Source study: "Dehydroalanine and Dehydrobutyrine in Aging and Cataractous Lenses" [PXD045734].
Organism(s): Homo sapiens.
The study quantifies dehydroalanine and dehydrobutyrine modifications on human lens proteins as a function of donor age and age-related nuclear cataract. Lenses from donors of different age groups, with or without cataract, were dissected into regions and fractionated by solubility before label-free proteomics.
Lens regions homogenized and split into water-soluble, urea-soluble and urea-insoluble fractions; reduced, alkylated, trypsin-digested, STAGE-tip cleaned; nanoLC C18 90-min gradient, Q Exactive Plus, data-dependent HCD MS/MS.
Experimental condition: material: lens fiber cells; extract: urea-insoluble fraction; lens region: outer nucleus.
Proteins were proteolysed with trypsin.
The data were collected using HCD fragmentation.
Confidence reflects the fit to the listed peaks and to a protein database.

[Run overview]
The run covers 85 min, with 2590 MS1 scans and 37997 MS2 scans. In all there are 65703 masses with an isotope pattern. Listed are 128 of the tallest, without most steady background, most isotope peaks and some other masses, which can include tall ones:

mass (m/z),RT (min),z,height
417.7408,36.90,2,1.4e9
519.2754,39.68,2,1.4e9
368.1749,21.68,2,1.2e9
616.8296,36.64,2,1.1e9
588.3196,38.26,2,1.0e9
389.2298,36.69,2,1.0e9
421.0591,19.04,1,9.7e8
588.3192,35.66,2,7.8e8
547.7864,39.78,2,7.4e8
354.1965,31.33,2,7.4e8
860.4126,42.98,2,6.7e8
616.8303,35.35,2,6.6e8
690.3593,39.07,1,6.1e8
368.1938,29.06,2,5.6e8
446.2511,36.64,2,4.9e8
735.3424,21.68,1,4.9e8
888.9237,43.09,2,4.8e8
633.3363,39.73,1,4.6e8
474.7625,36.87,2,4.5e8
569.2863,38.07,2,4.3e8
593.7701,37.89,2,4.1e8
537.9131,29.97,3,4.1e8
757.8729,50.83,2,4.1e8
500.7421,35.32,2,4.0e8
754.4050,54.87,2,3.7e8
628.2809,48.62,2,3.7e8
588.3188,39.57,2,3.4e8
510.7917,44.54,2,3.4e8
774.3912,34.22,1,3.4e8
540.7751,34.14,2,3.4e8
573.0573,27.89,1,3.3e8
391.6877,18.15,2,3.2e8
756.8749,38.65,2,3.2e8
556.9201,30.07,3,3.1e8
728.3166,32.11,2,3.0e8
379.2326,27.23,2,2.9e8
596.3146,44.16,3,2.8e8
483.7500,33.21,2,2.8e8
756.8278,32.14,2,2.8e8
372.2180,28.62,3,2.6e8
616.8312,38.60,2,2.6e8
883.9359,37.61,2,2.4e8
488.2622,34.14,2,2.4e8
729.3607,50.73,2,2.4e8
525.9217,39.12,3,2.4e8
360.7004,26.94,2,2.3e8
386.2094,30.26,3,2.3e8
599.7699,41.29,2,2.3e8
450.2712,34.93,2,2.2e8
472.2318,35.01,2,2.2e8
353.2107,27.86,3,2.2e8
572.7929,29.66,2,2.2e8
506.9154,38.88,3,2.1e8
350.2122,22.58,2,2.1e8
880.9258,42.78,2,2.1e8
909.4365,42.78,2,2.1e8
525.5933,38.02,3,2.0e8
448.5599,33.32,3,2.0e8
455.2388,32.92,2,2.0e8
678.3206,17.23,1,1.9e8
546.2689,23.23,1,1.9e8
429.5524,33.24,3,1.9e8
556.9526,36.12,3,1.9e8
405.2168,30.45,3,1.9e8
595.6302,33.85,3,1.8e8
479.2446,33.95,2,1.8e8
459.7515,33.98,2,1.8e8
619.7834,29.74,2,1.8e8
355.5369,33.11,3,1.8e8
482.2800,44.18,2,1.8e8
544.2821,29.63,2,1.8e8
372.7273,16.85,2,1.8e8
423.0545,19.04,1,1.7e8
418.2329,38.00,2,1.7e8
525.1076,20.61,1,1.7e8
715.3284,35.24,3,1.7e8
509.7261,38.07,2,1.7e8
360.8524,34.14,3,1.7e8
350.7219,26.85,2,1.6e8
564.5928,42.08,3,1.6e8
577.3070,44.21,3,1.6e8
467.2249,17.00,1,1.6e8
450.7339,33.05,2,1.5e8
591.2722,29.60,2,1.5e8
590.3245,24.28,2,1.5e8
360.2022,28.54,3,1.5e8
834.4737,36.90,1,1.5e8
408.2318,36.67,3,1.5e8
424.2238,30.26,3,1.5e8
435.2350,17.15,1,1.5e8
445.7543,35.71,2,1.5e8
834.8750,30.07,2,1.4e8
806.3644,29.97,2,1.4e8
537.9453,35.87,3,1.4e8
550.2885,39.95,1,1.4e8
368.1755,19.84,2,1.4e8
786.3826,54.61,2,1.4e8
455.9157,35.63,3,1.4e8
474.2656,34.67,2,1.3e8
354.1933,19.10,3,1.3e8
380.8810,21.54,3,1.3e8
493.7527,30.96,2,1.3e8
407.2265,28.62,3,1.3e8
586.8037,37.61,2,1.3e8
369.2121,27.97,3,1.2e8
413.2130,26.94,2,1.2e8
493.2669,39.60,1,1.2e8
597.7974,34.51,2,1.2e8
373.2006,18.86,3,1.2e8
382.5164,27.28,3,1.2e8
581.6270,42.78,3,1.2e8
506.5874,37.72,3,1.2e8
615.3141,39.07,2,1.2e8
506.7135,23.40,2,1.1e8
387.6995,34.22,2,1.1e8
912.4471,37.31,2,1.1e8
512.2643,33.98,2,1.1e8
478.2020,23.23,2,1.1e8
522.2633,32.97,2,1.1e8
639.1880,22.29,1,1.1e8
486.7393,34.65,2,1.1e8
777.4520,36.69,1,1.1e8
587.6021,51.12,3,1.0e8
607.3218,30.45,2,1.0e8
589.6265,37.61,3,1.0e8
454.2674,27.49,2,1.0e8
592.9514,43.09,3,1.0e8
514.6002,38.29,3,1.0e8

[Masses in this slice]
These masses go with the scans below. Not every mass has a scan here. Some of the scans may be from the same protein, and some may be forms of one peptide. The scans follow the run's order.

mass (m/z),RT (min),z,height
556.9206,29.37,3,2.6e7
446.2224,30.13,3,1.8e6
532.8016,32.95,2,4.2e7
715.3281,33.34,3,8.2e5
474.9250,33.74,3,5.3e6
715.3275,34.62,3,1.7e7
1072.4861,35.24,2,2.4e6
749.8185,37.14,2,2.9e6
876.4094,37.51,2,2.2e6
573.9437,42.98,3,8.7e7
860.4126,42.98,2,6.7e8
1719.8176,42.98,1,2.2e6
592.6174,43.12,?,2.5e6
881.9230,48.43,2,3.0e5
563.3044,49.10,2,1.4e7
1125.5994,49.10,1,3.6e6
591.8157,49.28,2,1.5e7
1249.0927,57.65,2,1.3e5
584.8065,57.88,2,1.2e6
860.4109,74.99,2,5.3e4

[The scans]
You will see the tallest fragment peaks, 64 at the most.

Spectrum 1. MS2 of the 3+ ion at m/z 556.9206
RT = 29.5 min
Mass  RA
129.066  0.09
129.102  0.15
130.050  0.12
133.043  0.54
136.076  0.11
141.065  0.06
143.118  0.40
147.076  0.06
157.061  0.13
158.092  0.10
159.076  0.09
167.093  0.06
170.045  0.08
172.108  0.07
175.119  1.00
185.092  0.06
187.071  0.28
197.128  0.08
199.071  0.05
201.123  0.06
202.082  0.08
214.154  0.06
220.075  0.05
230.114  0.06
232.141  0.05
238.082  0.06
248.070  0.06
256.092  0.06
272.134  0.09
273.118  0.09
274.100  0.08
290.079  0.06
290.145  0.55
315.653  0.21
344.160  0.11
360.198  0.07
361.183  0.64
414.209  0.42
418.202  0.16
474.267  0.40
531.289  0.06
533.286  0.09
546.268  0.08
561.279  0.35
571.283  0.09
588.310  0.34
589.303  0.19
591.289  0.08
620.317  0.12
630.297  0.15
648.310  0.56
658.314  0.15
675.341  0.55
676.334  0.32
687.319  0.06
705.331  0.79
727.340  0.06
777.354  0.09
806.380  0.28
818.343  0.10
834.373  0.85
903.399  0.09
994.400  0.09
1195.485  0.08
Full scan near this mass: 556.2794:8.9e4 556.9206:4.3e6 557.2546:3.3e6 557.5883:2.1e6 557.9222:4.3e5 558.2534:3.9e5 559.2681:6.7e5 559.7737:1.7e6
Best hit: [Carbamidomethyl]-RAEFSGEC[Carbamidomethyl]SNLADR
Assignment confidence: 0.70
Annotated peaks: 175.12 y1, 290.15 y2, 361.18 y3, 474.27 y4, 588.31 y5, 675.34 y6, 414.21 b3, 561.28 b4, 648.31 b5, 705.33 b6, 834.37 b7, 994.40 b8, 1195.49 b10, 158.09 y1-17, 272.13 y2-18, 273.12 y2-17, 344.16 y3-17, 571.28 y5-17, 658.31 y6-17, 818.34 y7-17, 630.30 b5-18, 315.65 b5-18(2+), 687.32 b6-18, 533.29 a4, 620.32 a5, 806.38 a7, 159.08 int GE-28, 187.07 int GE, 202.08 int SN, 220.08 int C[Carbamidomethyl]S-28, 248.07 int C[Carbamidomethyl]S, 290.08 int EC[Carbamidomethyl], 133.04 immonium C(cam)

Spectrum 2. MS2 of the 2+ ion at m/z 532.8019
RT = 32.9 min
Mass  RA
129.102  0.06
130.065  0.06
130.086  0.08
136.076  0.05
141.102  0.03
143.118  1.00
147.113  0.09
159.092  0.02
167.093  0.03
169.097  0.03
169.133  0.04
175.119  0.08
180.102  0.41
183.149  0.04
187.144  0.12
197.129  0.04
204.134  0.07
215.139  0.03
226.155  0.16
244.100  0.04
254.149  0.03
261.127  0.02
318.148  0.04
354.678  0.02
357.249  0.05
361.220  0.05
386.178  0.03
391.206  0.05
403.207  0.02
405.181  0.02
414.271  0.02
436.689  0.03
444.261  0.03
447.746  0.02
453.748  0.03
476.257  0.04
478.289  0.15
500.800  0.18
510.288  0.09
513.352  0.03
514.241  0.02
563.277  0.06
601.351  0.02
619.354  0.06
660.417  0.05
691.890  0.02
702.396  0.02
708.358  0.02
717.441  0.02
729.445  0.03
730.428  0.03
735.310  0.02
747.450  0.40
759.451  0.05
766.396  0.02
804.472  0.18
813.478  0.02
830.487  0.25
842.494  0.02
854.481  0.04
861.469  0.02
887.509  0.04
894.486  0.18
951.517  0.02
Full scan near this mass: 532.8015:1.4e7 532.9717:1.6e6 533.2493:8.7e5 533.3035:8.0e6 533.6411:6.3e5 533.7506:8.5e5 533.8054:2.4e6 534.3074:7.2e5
Best hit: [Carbamidomethyl]-LM[Oxidation]SFRPIK
Assignment confidence: 0.70
Annotated peaks: 147.11 y1, 357.25 y3, 513.35 y4, 660.42 y5, 747.45 y6, 894.49 y7, 447.75 y7(2+), 318.15 b2, 405.18 b3, 354.68 b5(2+), 403.21 b6(2+), 129.10 y1-18, 130.09 y1-17, 729.45 y6-18, 730.43 y6-17, 830.49 y7-64, 254.15 b2-64, 143.12 a1, 500.80 p-64(2+), 391.21 int SFR

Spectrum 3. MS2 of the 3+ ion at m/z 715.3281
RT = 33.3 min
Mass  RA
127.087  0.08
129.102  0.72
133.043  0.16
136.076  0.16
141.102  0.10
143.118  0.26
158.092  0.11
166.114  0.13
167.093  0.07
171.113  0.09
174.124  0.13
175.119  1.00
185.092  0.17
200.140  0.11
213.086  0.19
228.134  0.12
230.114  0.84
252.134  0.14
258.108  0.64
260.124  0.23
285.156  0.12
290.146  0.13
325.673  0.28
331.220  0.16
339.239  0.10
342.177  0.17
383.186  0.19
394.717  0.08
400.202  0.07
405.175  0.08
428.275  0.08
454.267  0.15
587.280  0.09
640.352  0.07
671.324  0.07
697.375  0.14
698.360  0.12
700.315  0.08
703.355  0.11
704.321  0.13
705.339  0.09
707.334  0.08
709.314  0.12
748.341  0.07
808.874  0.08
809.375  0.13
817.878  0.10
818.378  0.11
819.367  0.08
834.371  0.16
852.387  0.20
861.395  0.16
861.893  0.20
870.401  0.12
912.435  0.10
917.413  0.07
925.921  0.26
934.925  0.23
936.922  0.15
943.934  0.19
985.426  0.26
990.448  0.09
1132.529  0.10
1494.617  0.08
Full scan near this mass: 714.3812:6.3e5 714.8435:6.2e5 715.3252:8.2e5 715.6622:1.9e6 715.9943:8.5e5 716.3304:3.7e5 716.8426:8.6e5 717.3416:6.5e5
Best hit: no reliable match

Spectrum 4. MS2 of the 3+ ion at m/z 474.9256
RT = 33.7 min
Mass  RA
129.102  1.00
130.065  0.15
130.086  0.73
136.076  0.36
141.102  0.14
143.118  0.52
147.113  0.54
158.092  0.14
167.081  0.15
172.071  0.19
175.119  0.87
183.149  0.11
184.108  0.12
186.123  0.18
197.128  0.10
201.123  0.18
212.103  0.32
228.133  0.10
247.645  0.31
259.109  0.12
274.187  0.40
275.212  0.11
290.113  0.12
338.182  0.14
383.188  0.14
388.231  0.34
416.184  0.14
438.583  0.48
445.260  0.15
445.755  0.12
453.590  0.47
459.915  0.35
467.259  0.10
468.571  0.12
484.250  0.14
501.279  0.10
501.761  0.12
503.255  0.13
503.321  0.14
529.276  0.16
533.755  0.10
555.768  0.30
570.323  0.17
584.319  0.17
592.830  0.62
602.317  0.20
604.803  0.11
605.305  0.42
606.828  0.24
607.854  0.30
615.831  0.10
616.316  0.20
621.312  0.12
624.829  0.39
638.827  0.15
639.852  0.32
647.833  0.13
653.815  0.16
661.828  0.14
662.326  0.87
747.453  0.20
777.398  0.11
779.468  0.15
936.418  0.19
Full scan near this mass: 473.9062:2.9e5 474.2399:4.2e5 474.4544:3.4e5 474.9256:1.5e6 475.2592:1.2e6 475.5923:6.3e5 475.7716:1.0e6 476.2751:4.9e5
Best hit: [Carbamidomethyl]-SDRLM[Oxidation]SFRPIK
Assignment confidence: 0.35
Annotated peaks: 147.11 y1, 747.45 y6, 639.85 y10(2+), 416.18 b3, 529.28 b4, 533.76 b8(2+), 638.83 b10(2+), 129.10 y1-18, 130.09 y1-17, 607.85 y10-64(2+), 501.28 a4, 453.59 p-64(3+)

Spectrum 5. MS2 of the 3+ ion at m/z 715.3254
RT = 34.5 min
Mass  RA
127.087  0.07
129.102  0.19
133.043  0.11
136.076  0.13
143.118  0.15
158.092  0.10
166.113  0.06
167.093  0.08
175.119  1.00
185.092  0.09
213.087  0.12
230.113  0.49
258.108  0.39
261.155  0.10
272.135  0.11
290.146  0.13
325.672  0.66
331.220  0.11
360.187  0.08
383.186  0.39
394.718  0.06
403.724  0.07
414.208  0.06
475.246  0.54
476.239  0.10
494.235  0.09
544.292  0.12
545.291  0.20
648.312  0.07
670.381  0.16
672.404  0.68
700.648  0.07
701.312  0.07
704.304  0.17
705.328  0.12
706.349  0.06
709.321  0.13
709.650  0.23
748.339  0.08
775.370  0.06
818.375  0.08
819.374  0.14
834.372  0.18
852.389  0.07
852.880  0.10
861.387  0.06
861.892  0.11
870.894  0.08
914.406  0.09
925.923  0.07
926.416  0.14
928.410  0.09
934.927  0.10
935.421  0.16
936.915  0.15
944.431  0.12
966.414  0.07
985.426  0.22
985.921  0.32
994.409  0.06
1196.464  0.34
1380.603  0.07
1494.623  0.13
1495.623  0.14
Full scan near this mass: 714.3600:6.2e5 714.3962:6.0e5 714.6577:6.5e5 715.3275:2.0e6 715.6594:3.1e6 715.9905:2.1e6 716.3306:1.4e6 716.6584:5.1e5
Best hit: [Carbamidomethyl]-RAEFSGEC[Carbamidomethyl]SNLADRGFDR
Assignment confidence: 0.60
Other possibilities: RAE[Carbamidomethyl]FSGEC[Carbamidomethyl]SNLADRGFDR - 0.10
Localization is not certain.
Annotated peaks for the first candidate: 175.12 y1, 290.15 y2, 494.24 y4, 325.67 y5(2+), 383.19 y6(2+), 475.25 y8(2+), 414.21 b3, 648.31 b5, 705.33 b6, 834.37 b7, 994.41 b8, 1494.62 b13, 985.43 b17(2+), 158.09 y1-17, 272.14 y2-18, 748.34 y6-17, 819.37 y7-17, 966.41 a8, 709.32 p-18(3+), 709.65 p-17(3+), 133.04 immonium C(cam), 985.92 b17(2+) M+1, 1495.62 b13 M+1

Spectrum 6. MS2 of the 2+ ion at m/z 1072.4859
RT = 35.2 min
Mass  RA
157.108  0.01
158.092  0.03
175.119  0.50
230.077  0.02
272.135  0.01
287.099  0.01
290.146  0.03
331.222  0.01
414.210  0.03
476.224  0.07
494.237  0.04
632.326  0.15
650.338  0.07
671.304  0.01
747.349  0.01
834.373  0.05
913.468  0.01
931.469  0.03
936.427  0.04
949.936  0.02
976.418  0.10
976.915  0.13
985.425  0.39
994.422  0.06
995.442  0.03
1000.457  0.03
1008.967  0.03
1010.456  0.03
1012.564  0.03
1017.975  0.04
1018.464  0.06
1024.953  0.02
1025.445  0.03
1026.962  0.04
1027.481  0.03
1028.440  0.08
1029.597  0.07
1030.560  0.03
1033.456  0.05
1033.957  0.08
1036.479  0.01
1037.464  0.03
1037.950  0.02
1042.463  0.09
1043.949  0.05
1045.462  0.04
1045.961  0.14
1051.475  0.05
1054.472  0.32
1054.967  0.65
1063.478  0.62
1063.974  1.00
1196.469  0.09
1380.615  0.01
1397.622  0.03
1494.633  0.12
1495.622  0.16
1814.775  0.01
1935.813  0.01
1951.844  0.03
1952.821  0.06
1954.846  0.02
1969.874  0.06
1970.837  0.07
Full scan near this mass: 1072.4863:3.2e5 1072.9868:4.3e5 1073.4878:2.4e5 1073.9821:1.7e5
Best hit: [Carbamidomethyl]-RAEFSGEC[Carbamidomethyl]SNLADRGFDR
Assignment confidence: 0.25
Other possibilities: RAE[Carbamidomethyl]FSGEC[Carbamidomethyl]SNLADRGFDR - 0.15
Localization is not certain.
Annotated peaks for the first candidate: 175.12 y1, 290.15 y2, 494.24 y4, 650.34 y5, 414.21 b3, 834.37 b7, 1494.63 b13, 1969.87 b17, 985.43 b17(2+), 157.11 y1-18, 158.09 y1-17, 272.14 y2-18, 476.22 y4-18, 632.33 y5-18, 747.35 y6-18, 931.47 y8-18, 1951.84 b17-18, 1952.82 b17-17, 976.42 b17-18(2+), 976.92 b17-17(2+), 1063.48 p-18(2+), 1063.97 p-17(2+)

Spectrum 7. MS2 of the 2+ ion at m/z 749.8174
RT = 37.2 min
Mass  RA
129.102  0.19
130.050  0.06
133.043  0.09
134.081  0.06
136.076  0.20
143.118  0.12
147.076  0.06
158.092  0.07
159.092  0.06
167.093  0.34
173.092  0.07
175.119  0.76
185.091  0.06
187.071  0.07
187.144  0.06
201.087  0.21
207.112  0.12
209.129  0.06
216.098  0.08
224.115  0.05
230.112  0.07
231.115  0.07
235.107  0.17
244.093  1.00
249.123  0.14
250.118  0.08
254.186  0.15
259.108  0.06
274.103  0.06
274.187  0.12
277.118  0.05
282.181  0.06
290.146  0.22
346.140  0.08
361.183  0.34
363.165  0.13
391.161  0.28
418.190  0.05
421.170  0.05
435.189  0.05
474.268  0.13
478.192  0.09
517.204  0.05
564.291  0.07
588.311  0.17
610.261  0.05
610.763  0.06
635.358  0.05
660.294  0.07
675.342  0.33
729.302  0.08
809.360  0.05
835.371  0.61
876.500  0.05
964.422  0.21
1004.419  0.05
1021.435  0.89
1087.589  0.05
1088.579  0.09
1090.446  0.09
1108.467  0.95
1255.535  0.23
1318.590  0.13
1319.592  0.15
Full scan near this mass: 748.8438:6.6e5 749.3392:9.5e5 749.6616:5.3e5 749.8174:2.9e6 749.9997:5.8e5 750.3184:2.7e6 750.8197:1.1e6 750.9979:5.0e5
Best hit: [Carbamyl]-AEFSGEC[Carbamidomethyl]SNLADR
Assignment confidence: 0.90
Annotated peaks: 175.12 y1, 290.15 y2, 361.18 y3, 474.27 y4, 588.31 y5, 675.34 y6, 835.37 y7, 418.19 y7(2+), 964.42 y8, 1021.44 y9, 1108.47 y10, 1255.54 y11, 244.09 b2, 391.16 b3, 478.19 b4, 158.09 y1-17, 517.20 b5-18, 216.10 a2, 363.17 a3, 187.07 int GE, 207.11 int FS-28, 235.11 int FS, 249.12 int EF-28, 259.11 int EF-18, 274.10 int SGE, 277.12 int EF, 421.17 int EFSG, 133.04 immonium C(cam)

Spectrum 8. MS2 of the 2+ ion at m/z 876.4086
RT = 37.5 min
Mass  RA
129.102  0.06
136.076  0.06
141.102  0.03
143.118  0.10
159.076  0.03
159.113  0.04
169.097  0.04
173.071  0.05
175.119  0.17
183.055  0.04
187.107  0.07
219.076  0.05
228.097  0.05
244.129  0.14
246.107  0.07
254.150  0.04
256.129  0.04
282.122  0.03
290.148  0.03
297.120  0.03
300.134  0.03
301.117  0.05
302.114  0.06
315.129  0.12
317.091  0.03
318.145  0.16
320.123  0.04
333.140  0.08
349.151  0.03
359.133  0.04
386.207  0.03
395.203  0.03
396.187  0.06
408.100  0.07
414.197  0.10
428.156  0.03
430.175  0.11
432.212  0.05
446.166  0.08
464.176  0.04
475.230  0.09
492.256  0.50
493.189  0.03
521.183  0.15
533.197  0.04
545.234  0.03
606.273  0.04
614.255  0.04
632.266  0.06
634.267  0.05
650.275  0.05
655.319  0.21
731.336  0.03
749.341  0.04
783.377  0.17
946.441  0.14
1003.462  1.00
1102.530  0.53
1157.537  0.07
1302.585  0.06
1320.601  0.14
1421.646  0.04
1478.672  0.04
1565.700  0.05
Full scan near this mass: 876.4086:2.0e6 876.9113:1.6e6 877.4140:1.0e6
Best hit: VSSGTW[Dioxidation]VGYQYPGYR
Assignment confidence: 0.90
Annotated peaks: 175.12 y1, 395.20 y3, 492.26 y4, 655.32 y5, 783.38 y6, 946.44 y7, 1003.46 y8, 1102.53 y9, 1320.60 y10, 1421.65 y11, 1478.67 y12, 1565.70 y13, 187.11 b2, 432.21 b5, 650.28 b6, 749.34 b7, 475.23 y4-17, 169.10 b2-18, 256.13 b3-18, 414.20 b5-18, 632.27 b6-18, 731.34 b7-18, 159.11 a2, 159.08 int GT, 228.10 int SGT-18, 246.11 int SGT, 290.15 int W[Dioxidation]V-28, 302.11 int TW[Dioxidation]-18, 318.15 int W[Dioxidation]V, 320.12 int TW[Dioxidation], 333.14 int SSGT, 349.15 int GYQ, 464.18 int SGTW[Dioxidation], 136.08 immonium Y

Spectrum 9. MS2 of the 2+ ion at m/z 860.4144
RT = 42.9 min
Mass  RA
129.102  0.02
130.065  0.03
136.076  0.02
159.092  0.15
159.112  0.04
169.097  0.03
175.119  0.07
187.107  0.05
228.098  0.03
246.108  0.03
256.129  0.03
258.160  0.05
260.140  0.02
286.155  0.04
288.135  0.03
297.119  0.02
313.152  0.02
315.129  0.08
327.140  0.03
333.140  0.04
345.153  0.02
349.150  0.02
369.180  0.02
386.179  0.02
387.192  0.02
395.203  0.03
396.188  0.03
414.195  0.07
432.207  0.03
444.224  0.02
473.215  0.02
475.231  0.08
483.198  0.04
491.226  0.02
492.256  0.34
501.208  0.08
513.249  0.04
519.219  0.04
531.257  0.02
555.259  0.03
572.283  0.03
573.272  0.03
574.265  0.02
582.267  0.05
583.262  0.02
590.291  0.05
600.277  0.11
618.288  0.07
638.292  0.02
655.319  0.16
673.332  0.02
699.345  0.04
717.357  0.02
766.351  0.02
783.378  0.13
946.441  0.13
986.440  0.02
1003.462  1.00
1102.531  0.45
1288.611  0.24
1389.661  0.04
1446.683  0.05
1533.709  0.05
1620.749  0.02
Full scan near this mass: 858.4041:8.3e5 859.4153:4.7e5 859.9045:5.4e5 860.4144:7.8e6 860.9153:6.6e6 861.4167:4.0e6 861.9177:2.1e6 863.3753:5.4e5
Relative to scan 8, the neutral mass is about 31.99 Da lighter. Recurring here: scan 8's y1, y3, y4, y5, y6, y7, y8 and y9. Shifted by that mass: that scan's b6 to 618.29, b7 to 717.36, y10 to 1288.61, y11 to 1389.66, y12 to 1446.68.
Best hit: VSSGTWVGYQYPGYR
Assignment confidence: 0.99
Annotated peaks: 175.12 y1, 395.20 y3, 492.26 y4, 655.32 y5, 783.38 y6, 946.44 y7, 1003.46 y8, 1102.53 y9, 1288.61 y10, 1389.66 y11, 1446.68 y12, 1533.71 y13, 1620.75 y14, 187.11 b2, 432.21 b5, 618.29 b6, 717.36 b7, 475.23 y4-17, 638.29 y5-17, 766.35 y6-17, 986.44 y8-17, 169.10 b2-18, 256.13 b3-18, 313.15 b4-18, 414.20 b5-18, 600.28 b6-18, 699.35 b7-18, 159.11 a2, 590.29 a6, 228.10 int SGT-18, 246.11 int SGT, 258.16 int WV-28, 260.14 int TW-28, 286.16 int WV, 288.14 int TW, 333.14 int SSGT, 345.15 int GTW, 349.15 int GYQ, 444.22 int GTWV, 136.08 immonium Y, 159.09 immonium W

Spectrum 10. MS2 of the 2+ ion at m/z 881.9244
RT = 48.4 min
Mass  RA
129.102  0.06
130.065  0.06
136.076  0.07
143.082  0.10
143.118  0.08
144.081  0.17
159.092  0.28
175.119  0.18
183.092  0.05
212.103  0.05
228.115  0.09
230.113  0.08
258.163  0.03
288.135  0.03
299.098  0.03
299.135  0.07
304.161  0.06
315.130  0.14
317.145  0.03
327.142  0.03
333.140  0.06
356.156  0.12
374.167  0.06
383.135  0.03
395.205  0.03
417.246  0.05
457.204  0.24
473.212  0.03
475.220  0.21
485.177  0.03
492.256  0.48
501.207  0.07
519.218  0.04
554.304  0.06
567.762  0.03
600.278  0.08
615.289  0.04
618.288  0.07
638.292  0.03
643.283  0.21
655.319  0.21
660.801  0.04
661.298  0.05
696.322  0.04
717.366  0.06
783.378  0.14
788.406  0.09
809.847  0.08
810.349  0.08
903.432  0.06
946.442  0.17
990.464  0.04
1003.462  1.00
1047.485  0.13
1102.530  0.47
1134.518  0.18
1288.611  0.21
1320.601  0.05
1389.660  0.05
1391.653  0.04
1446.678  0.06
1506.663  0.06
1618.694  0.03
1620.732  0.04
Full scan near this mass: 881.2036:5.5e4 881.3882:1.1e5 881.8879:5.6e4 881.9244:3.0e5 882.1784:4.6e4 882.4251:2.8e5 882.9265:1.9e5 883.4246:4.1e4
Relative to scan 9, this peptide measures about 43.02 Da heavier. Shared peaks include that scan's y6, y7, y8, y9, y10, y11, y12 and y14. Moved by the same mass: that scan's b6 to 661.30.
Best hit: [Carbamyl]-VSSGTWVGYQYPGYR
Assignment confidence: 0.90
Annotated peaks: 175.12 y1, 395.21 y3, 492.26 y4, 655.32 y5, 783.38 y6, 946.44 y7, 1003.46 y8, 1102.53 y9, 1288.61 y10, 1389.66 y11, 1446.68 y12, 1620.73 y14, 143.08 b1, 230.11 b2, 317.15 b3, 374.17 b4, 661.30 b6, 638.29 y5-17, 212.10 b2-18, 299.14 b3-18, 356.16 b4-18, 457.20 b5-18, 643.28 b6-18, 288.14 int TW, 333.14 int SSGT, 136.08 immonium Y, 159.09 immonium W

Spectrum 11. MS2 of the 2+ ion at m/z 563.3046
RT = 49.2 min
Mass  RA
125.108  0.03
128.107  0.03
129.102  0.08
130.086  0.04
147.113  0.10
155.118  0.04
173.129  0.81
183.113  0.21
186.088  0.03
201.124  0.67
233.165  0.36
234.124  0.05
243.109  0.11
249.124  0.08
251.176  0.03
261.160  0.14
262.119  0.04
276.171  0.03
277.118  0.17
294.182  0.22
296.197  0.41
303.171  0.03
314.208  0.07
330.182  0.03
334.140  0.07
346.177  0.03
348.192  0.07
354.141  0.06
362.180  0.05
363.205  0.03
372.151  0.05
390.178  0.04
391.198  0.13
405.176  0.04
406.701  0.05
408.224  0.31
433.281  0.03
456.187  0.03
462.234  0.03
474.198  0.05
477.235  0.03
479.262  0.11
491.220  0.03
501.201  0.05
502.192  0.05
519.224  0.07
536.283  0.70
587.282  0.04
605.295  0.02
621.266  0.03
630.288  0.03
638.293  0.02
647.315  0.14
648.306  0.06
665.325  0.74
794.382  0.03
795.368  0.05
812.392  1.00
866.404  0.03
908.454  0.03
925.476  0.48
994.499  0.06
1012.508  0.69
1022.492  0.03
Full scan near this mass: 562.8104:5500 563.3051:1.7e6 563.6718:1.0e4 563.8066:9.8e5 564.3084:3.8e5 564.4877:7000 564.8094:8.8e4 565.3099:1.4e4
Best hit: ISLFEGANFK
Assignment confidence: 0.99
Annotated peaks: 147.11 y1, 294.18 y2, 408.22 y3, 479.26 y4, 536.28 y5, 665.33 y6, 812.39 y7, 406.70 y7(2+), 925.48 y8, 1012.51 y9, 201.12 b2, 314.21 b3, 129.10 y1-18, 130.09 y1-17, 276.17 y2-18, 391.20 y3-17, 462.23 y4-17, 647.32 y6-18, 794.38 y7-18, 795.37 y7-17, 908.45 y8-17, 994.50 y9-18, 183.11 b2-18, 296.20 b3-18, 173.13 a2, 186.09 int AN, 233.17 int LF-28, 234.12 int NF-28, 243.11 int GAN, 249.12 int FE-28, 261.16 int LF, 262.12 int NF, 277.12 int FE, 330.18 int SLF-18, 334.14 int FEG, 348.19 int SLF, 372.15 int EGAN, 390.18 int GANF, 405.18 int FEGA, 477.24 int SLFE

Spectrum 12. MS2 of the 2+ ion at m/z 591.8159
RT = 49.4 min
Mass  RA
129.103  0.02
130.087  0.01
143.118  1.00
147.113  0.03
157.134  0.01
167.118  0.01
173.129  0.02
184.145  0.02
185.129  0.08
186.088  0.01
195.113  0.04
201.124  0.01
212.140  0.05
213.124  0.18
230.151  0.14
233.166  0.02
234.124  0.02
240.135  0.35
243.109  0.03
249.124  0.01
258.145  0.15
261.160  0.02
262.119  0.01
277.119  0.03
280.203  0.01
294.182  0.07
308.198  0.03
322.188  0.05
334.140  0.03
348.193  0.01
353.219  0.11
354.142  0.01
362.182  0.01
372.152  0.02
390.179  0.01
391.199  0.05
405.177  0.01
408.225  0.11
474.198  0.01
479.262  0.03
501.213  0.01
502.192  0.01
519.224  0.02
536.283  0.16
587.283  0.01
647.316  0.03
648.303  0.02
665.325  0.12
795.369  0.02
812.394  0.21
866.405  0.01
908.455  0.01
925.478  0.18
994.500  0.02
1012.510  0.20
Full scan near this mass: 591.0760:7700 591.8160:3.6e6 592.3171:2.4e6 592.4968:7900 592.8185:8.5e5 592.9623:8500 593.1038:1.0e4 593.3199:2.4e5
Against scan 11, this peptide measures about 57.02 Da heavier. The peaks in common include scan 11's y2, y3, y4, y5, y6, y7, y8 and y9. Shifted by that mass: scan 11's b2 to 258.15.
Best hit: [Carbamidomethyl]-ISLFEGANFK
Assignment confidence: 0.75
Annotated peaks: 147.11 y1, 294.18 y2, 408.23 y3, 479.26 y4, 536.28 y5, 665.33 y6, 812.39 y7, 925.48 y8, 1012.51 y9, 258.15 b2, 129.10 y1-18, 130.09 y1-17, 391.20 y3-17, 647.32 y6-18, 648.30 y6-17, 795.37 y7-17, 908.46 y8-17, 994.50 y9-18, 240.14 b2-18, 353.22 b3-18, 143.12 a1, 230.15 a2, 173.13 int SL-28, 186.09 int AN, 201.12 int SL, 233.17 int LF-28, 234.12 int NF-28, 243.11 int GAN, 249.12 int FE-28, 261.16 int LF, 262.12 int NF, 277.12 int FE, 334.14 int FEG, 348.19 int SLF, 372.15 int EGAN, 390.18 int GANF, 405.18 int FEGA

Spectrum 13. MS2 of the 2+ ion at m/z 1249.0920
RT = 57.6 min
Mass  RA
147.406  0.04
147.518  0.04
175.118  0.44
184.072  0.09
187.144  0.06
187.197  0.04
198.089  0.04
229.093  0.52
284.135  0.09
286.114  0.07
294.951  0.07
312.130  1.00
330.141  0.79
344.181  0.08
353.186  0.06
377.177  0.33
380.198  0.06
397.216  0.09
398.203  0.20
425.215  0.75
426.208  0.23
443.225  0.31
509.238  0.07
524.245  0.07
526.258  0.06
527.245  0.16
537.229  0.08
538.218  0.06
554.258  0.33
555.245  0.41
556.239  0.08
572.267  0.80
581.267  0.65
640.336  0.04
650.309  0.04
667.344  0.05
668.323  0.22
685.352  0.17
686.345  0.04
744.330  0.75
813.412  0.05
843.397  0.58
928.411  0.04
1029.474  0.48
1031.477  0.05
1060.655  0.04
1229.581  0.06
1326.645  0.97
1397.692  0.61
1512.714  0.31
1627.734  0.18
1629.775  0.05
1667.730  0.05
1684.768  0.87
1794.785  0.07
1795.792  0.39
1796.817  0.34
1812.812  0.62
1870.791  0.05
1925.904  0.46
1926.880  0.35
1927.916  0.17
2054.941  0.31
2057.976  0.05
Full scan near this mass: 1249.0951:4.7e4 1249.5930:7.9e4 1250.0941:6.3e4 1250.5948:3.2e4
Best hit: [Carbamidomethyl]-GNTIEIQGDDAPSLWVYGFSDR
Assignment confidence: 0.60
Annotated peaks: 175.12 y1, 377.18 y3, 524.25 y4, 581.27 y5, 744.33 y6, 843.40 y7, 1029.47 y8, 1326.65 y11, 1397.69 y12, 1512.71 y13, 1627.73 y14, 1684.77 y15, 1812.81 y16, 1925.90 y17, 2054.94 y18, 229.09 b2, 330.14 b3, 443.23 b4, 572.27 b5, 685.35 b6, 813.41 b7, 1667.73 y15-17, 1795.79 y16-17, 312.13 b3-18, 425.22 b4-18, 554.26 b5-18, 555.25 b5-17, 667.34 b6-18, 668.32 b6-17, 344.18 int TIE

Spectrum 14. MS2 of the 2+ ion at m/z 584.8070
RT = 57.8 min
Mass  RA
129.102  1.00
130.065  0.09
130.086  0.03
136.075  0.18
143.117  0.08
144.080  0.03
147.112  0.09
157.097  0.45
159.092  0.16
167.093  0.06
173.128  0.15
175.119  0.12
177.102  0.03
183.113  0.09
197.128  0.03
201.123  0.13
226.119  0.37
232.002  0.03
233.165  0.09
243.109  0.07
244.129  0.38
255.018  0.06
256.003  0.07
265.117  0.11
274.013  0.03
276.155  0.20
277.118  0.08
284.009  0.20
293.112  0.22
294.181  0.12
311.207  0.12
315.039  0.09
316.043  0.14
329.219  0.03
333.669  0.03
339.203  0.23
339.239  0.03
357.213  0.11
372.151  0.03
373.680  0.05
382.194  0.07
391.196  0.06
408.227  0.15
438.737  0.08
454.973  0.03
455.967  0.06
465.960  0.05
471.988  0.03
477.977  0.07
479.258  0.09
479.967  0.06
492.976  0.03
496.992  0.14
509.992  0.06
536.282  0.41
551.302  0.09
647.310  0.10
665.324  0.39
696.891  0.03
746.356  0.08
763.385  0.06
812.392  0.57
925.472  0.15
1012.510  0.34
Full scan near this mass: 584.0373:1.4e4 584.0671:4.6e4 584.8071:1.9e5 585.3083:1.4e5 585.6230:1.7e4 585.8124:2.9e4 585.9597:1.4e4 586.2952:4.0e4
Compared with scan 11, this peptide measures about 43.00 Da heavier. Recurring here: that scan's y2, y3, y4, y5, y6, y7, y8 and y9. Moved by the same mass: that scan's b2 to 244.13, b3 to 357.21.
Best hit: [Carbamyl]-ISLFEGANFK
Assignment confidence: 0.90
Annotated peaks: 147.11 y1, 294.18 y2, 408.23 y3, 479.26 y4, 536.28 y5, 665.32 y6, 812.39 y7, 925.47 y8, 1012.51 y9, 157.10 b1, 244.13 b2, 357.21 b3, 130.09 y1-17, 391.20 y3-17, 647.31 y6-18, 226.12 b2-18, 339.20 b3-18, 129.10 a1, 329.22 a3, 173.13 int SL-28, 183.11 int SL-18, 201.12 int SL, 243.11 int GAN, 277.12 int FE, 372.15 int EGAN

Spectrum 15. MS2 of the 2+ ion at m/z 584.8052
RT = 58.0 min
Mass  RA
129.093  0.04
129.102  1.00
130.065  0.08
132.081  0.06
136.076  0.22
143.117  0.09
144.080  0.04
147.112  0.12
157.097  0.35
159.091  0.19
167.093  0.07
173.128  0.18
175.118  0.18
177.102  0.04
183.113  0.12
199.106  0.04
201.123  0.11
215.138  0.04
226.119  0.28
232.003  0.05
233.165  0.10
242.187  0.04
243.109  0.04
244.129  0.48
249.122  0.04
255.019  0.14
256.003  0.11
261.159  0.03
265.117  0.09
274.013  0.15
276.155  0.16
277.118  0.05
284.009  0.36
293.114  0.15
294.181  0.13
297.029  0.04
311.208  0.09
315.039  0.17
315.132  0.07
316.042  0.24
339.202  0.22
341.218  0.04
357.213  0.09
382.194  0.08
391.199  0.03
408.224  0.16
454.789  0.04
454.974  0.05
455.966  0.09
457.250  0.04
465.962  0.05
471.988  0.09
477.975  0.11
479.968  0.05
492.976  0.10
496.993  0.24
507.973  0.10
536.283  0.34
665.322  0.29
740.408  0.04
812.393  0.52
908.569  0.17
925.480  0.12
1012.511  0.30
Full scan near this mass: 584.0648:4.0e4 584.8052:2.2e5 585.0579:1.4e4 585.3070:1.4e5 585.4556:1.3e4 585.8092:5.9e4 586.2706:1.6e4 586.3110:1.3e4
Same precursor as scan 14 and at about the same time. Recurring here: that scan's y1, y2, y3, y5, y6, y7, y8 and y9.
Best hit: [Carbamyl]-ISLFEGANFK
Assignment confidence: 0.85
Annotated peaks: 147.11 y1, 294.18 y2, 408.22 y3, 536.28 y5, 665.32 y6, 812.39 y7, 925.48 y8, 1012.51 y9, 157.10 b1, 244.13 b2, 357.21 b3, 391.20 y3-17, 226.12 b2-18, 339.20 b3-18, 129.10 a1, 173.13 int SL-28, 183.11 int SL-18, 201.12 int SL, 233.17 int LF-28, 243.11 int GAN, 249.12 int FE-28, 261.16 int LF, 277.12 int FE

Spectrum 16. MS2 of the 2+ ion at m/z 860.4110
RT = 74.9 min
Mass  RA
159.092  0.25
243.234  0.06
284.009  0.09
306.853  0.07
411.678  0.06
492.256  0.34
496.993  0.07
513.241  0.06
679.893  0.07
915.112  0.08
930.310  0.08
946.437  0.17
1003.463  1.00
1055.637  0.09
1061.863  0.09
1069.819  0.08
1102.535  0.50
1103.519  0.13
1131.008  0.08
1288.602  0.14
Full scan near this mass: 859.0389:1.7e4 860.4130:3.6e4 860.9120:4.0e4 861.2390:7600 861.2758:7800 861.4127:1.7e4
The same precursor as scan 9, but 32 min later. Recurring here: that scan's y4, y7, y8, y9 and y10.
Best hit: VSSGTWVGYQYPGYR
Assignment confidence: 0.90
Annotated peaks: 492.26 y4, 946.44 y7, 1003.46 y8, 1102.54 y9, 1288.60 y10, 159.09 immonium W

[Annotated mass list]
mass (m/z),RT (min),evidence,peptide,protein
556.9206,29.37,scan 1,[Carbamidomethyl]-RAEFSGEC[Carbamidomethyl]SNLADR (uncertain),"CRYBB1, if the peptide is right"
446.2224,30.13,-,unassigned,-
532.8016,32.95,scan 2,[Carbamidomethyl]-LM[Oxidation]SFRPIK (uncertain),"CRYBB1, if the peptide is right"
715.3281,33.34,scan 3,unassigned,-
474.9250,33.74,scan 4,[Carbamidomethyl]-SDRLM[Oxidation]SFRPIK (only a guess),"CRYBB1, if the peptide is right"
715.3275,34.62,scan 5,[Carbamidomethyl]-RAEFSGEC[Carbamidomethyl]SNLADRGFDR (uncertain),"CRYBB1, if the peptide is right"
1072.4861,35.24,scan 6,[Carbamidomethyl]-RAEFSGEC[Carbamidomethyl]SNLADRGFDR (only a guess),"CRYBB1, if the peptide is right"
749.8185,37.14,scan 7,[Carbamyl]-AEFSGEC[Carbamidomethyl]SNLADR,CRYBB1
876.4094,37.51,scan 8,VSSGTW[Dioxidation]VGYQYPGYR,CRYBB1
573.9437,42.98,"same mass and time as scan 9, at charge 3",VSSGTWVGYQYPGYR,CRYBB1
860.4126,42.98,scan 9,VSSGTWVGYQYPGYR,CRYBB1
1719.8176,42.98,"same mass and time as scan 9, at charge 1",VSSGTWVGYQYPGYR,CRYBB1
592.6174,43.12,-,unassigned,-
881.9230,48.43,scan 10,[Carbamyl]-VSSGTWVGYQYPGYR,CRYBB1
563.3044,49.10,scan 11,ISLFEGANFK,CRYBB1
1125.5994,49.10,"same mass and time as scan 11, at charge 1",ISLFEGANFK,CRYBB1
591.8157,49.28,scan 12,[Carbamidomethyl]-ISLFEGANFK (uncertain),"CRYBB1, if the peptide is right"
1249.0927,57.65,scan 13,[Carbamidomethyl]-GNTIEIQGDDAPSLWVYGFSDR (uncertain),"CRYBB1, if the peptide is right"
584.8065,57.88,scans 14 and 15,[Carbamyl]-ISLFEGANFK,CRYBB1
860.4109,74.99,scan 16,VSSGTWVGYQYPGYR,CRYBB1

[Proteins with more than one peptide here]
- Scans 7, 8, 9, 10, 11, 14, 15 and 16: 3 peptides of Beta-crystallin B1 (CRYBB1, P53674). These scans cover residues 74-86, 151-160 and 188-202 of its 252 residues. Scans 1, 2, 4, 5, 6, 12 and 13 may belong here too.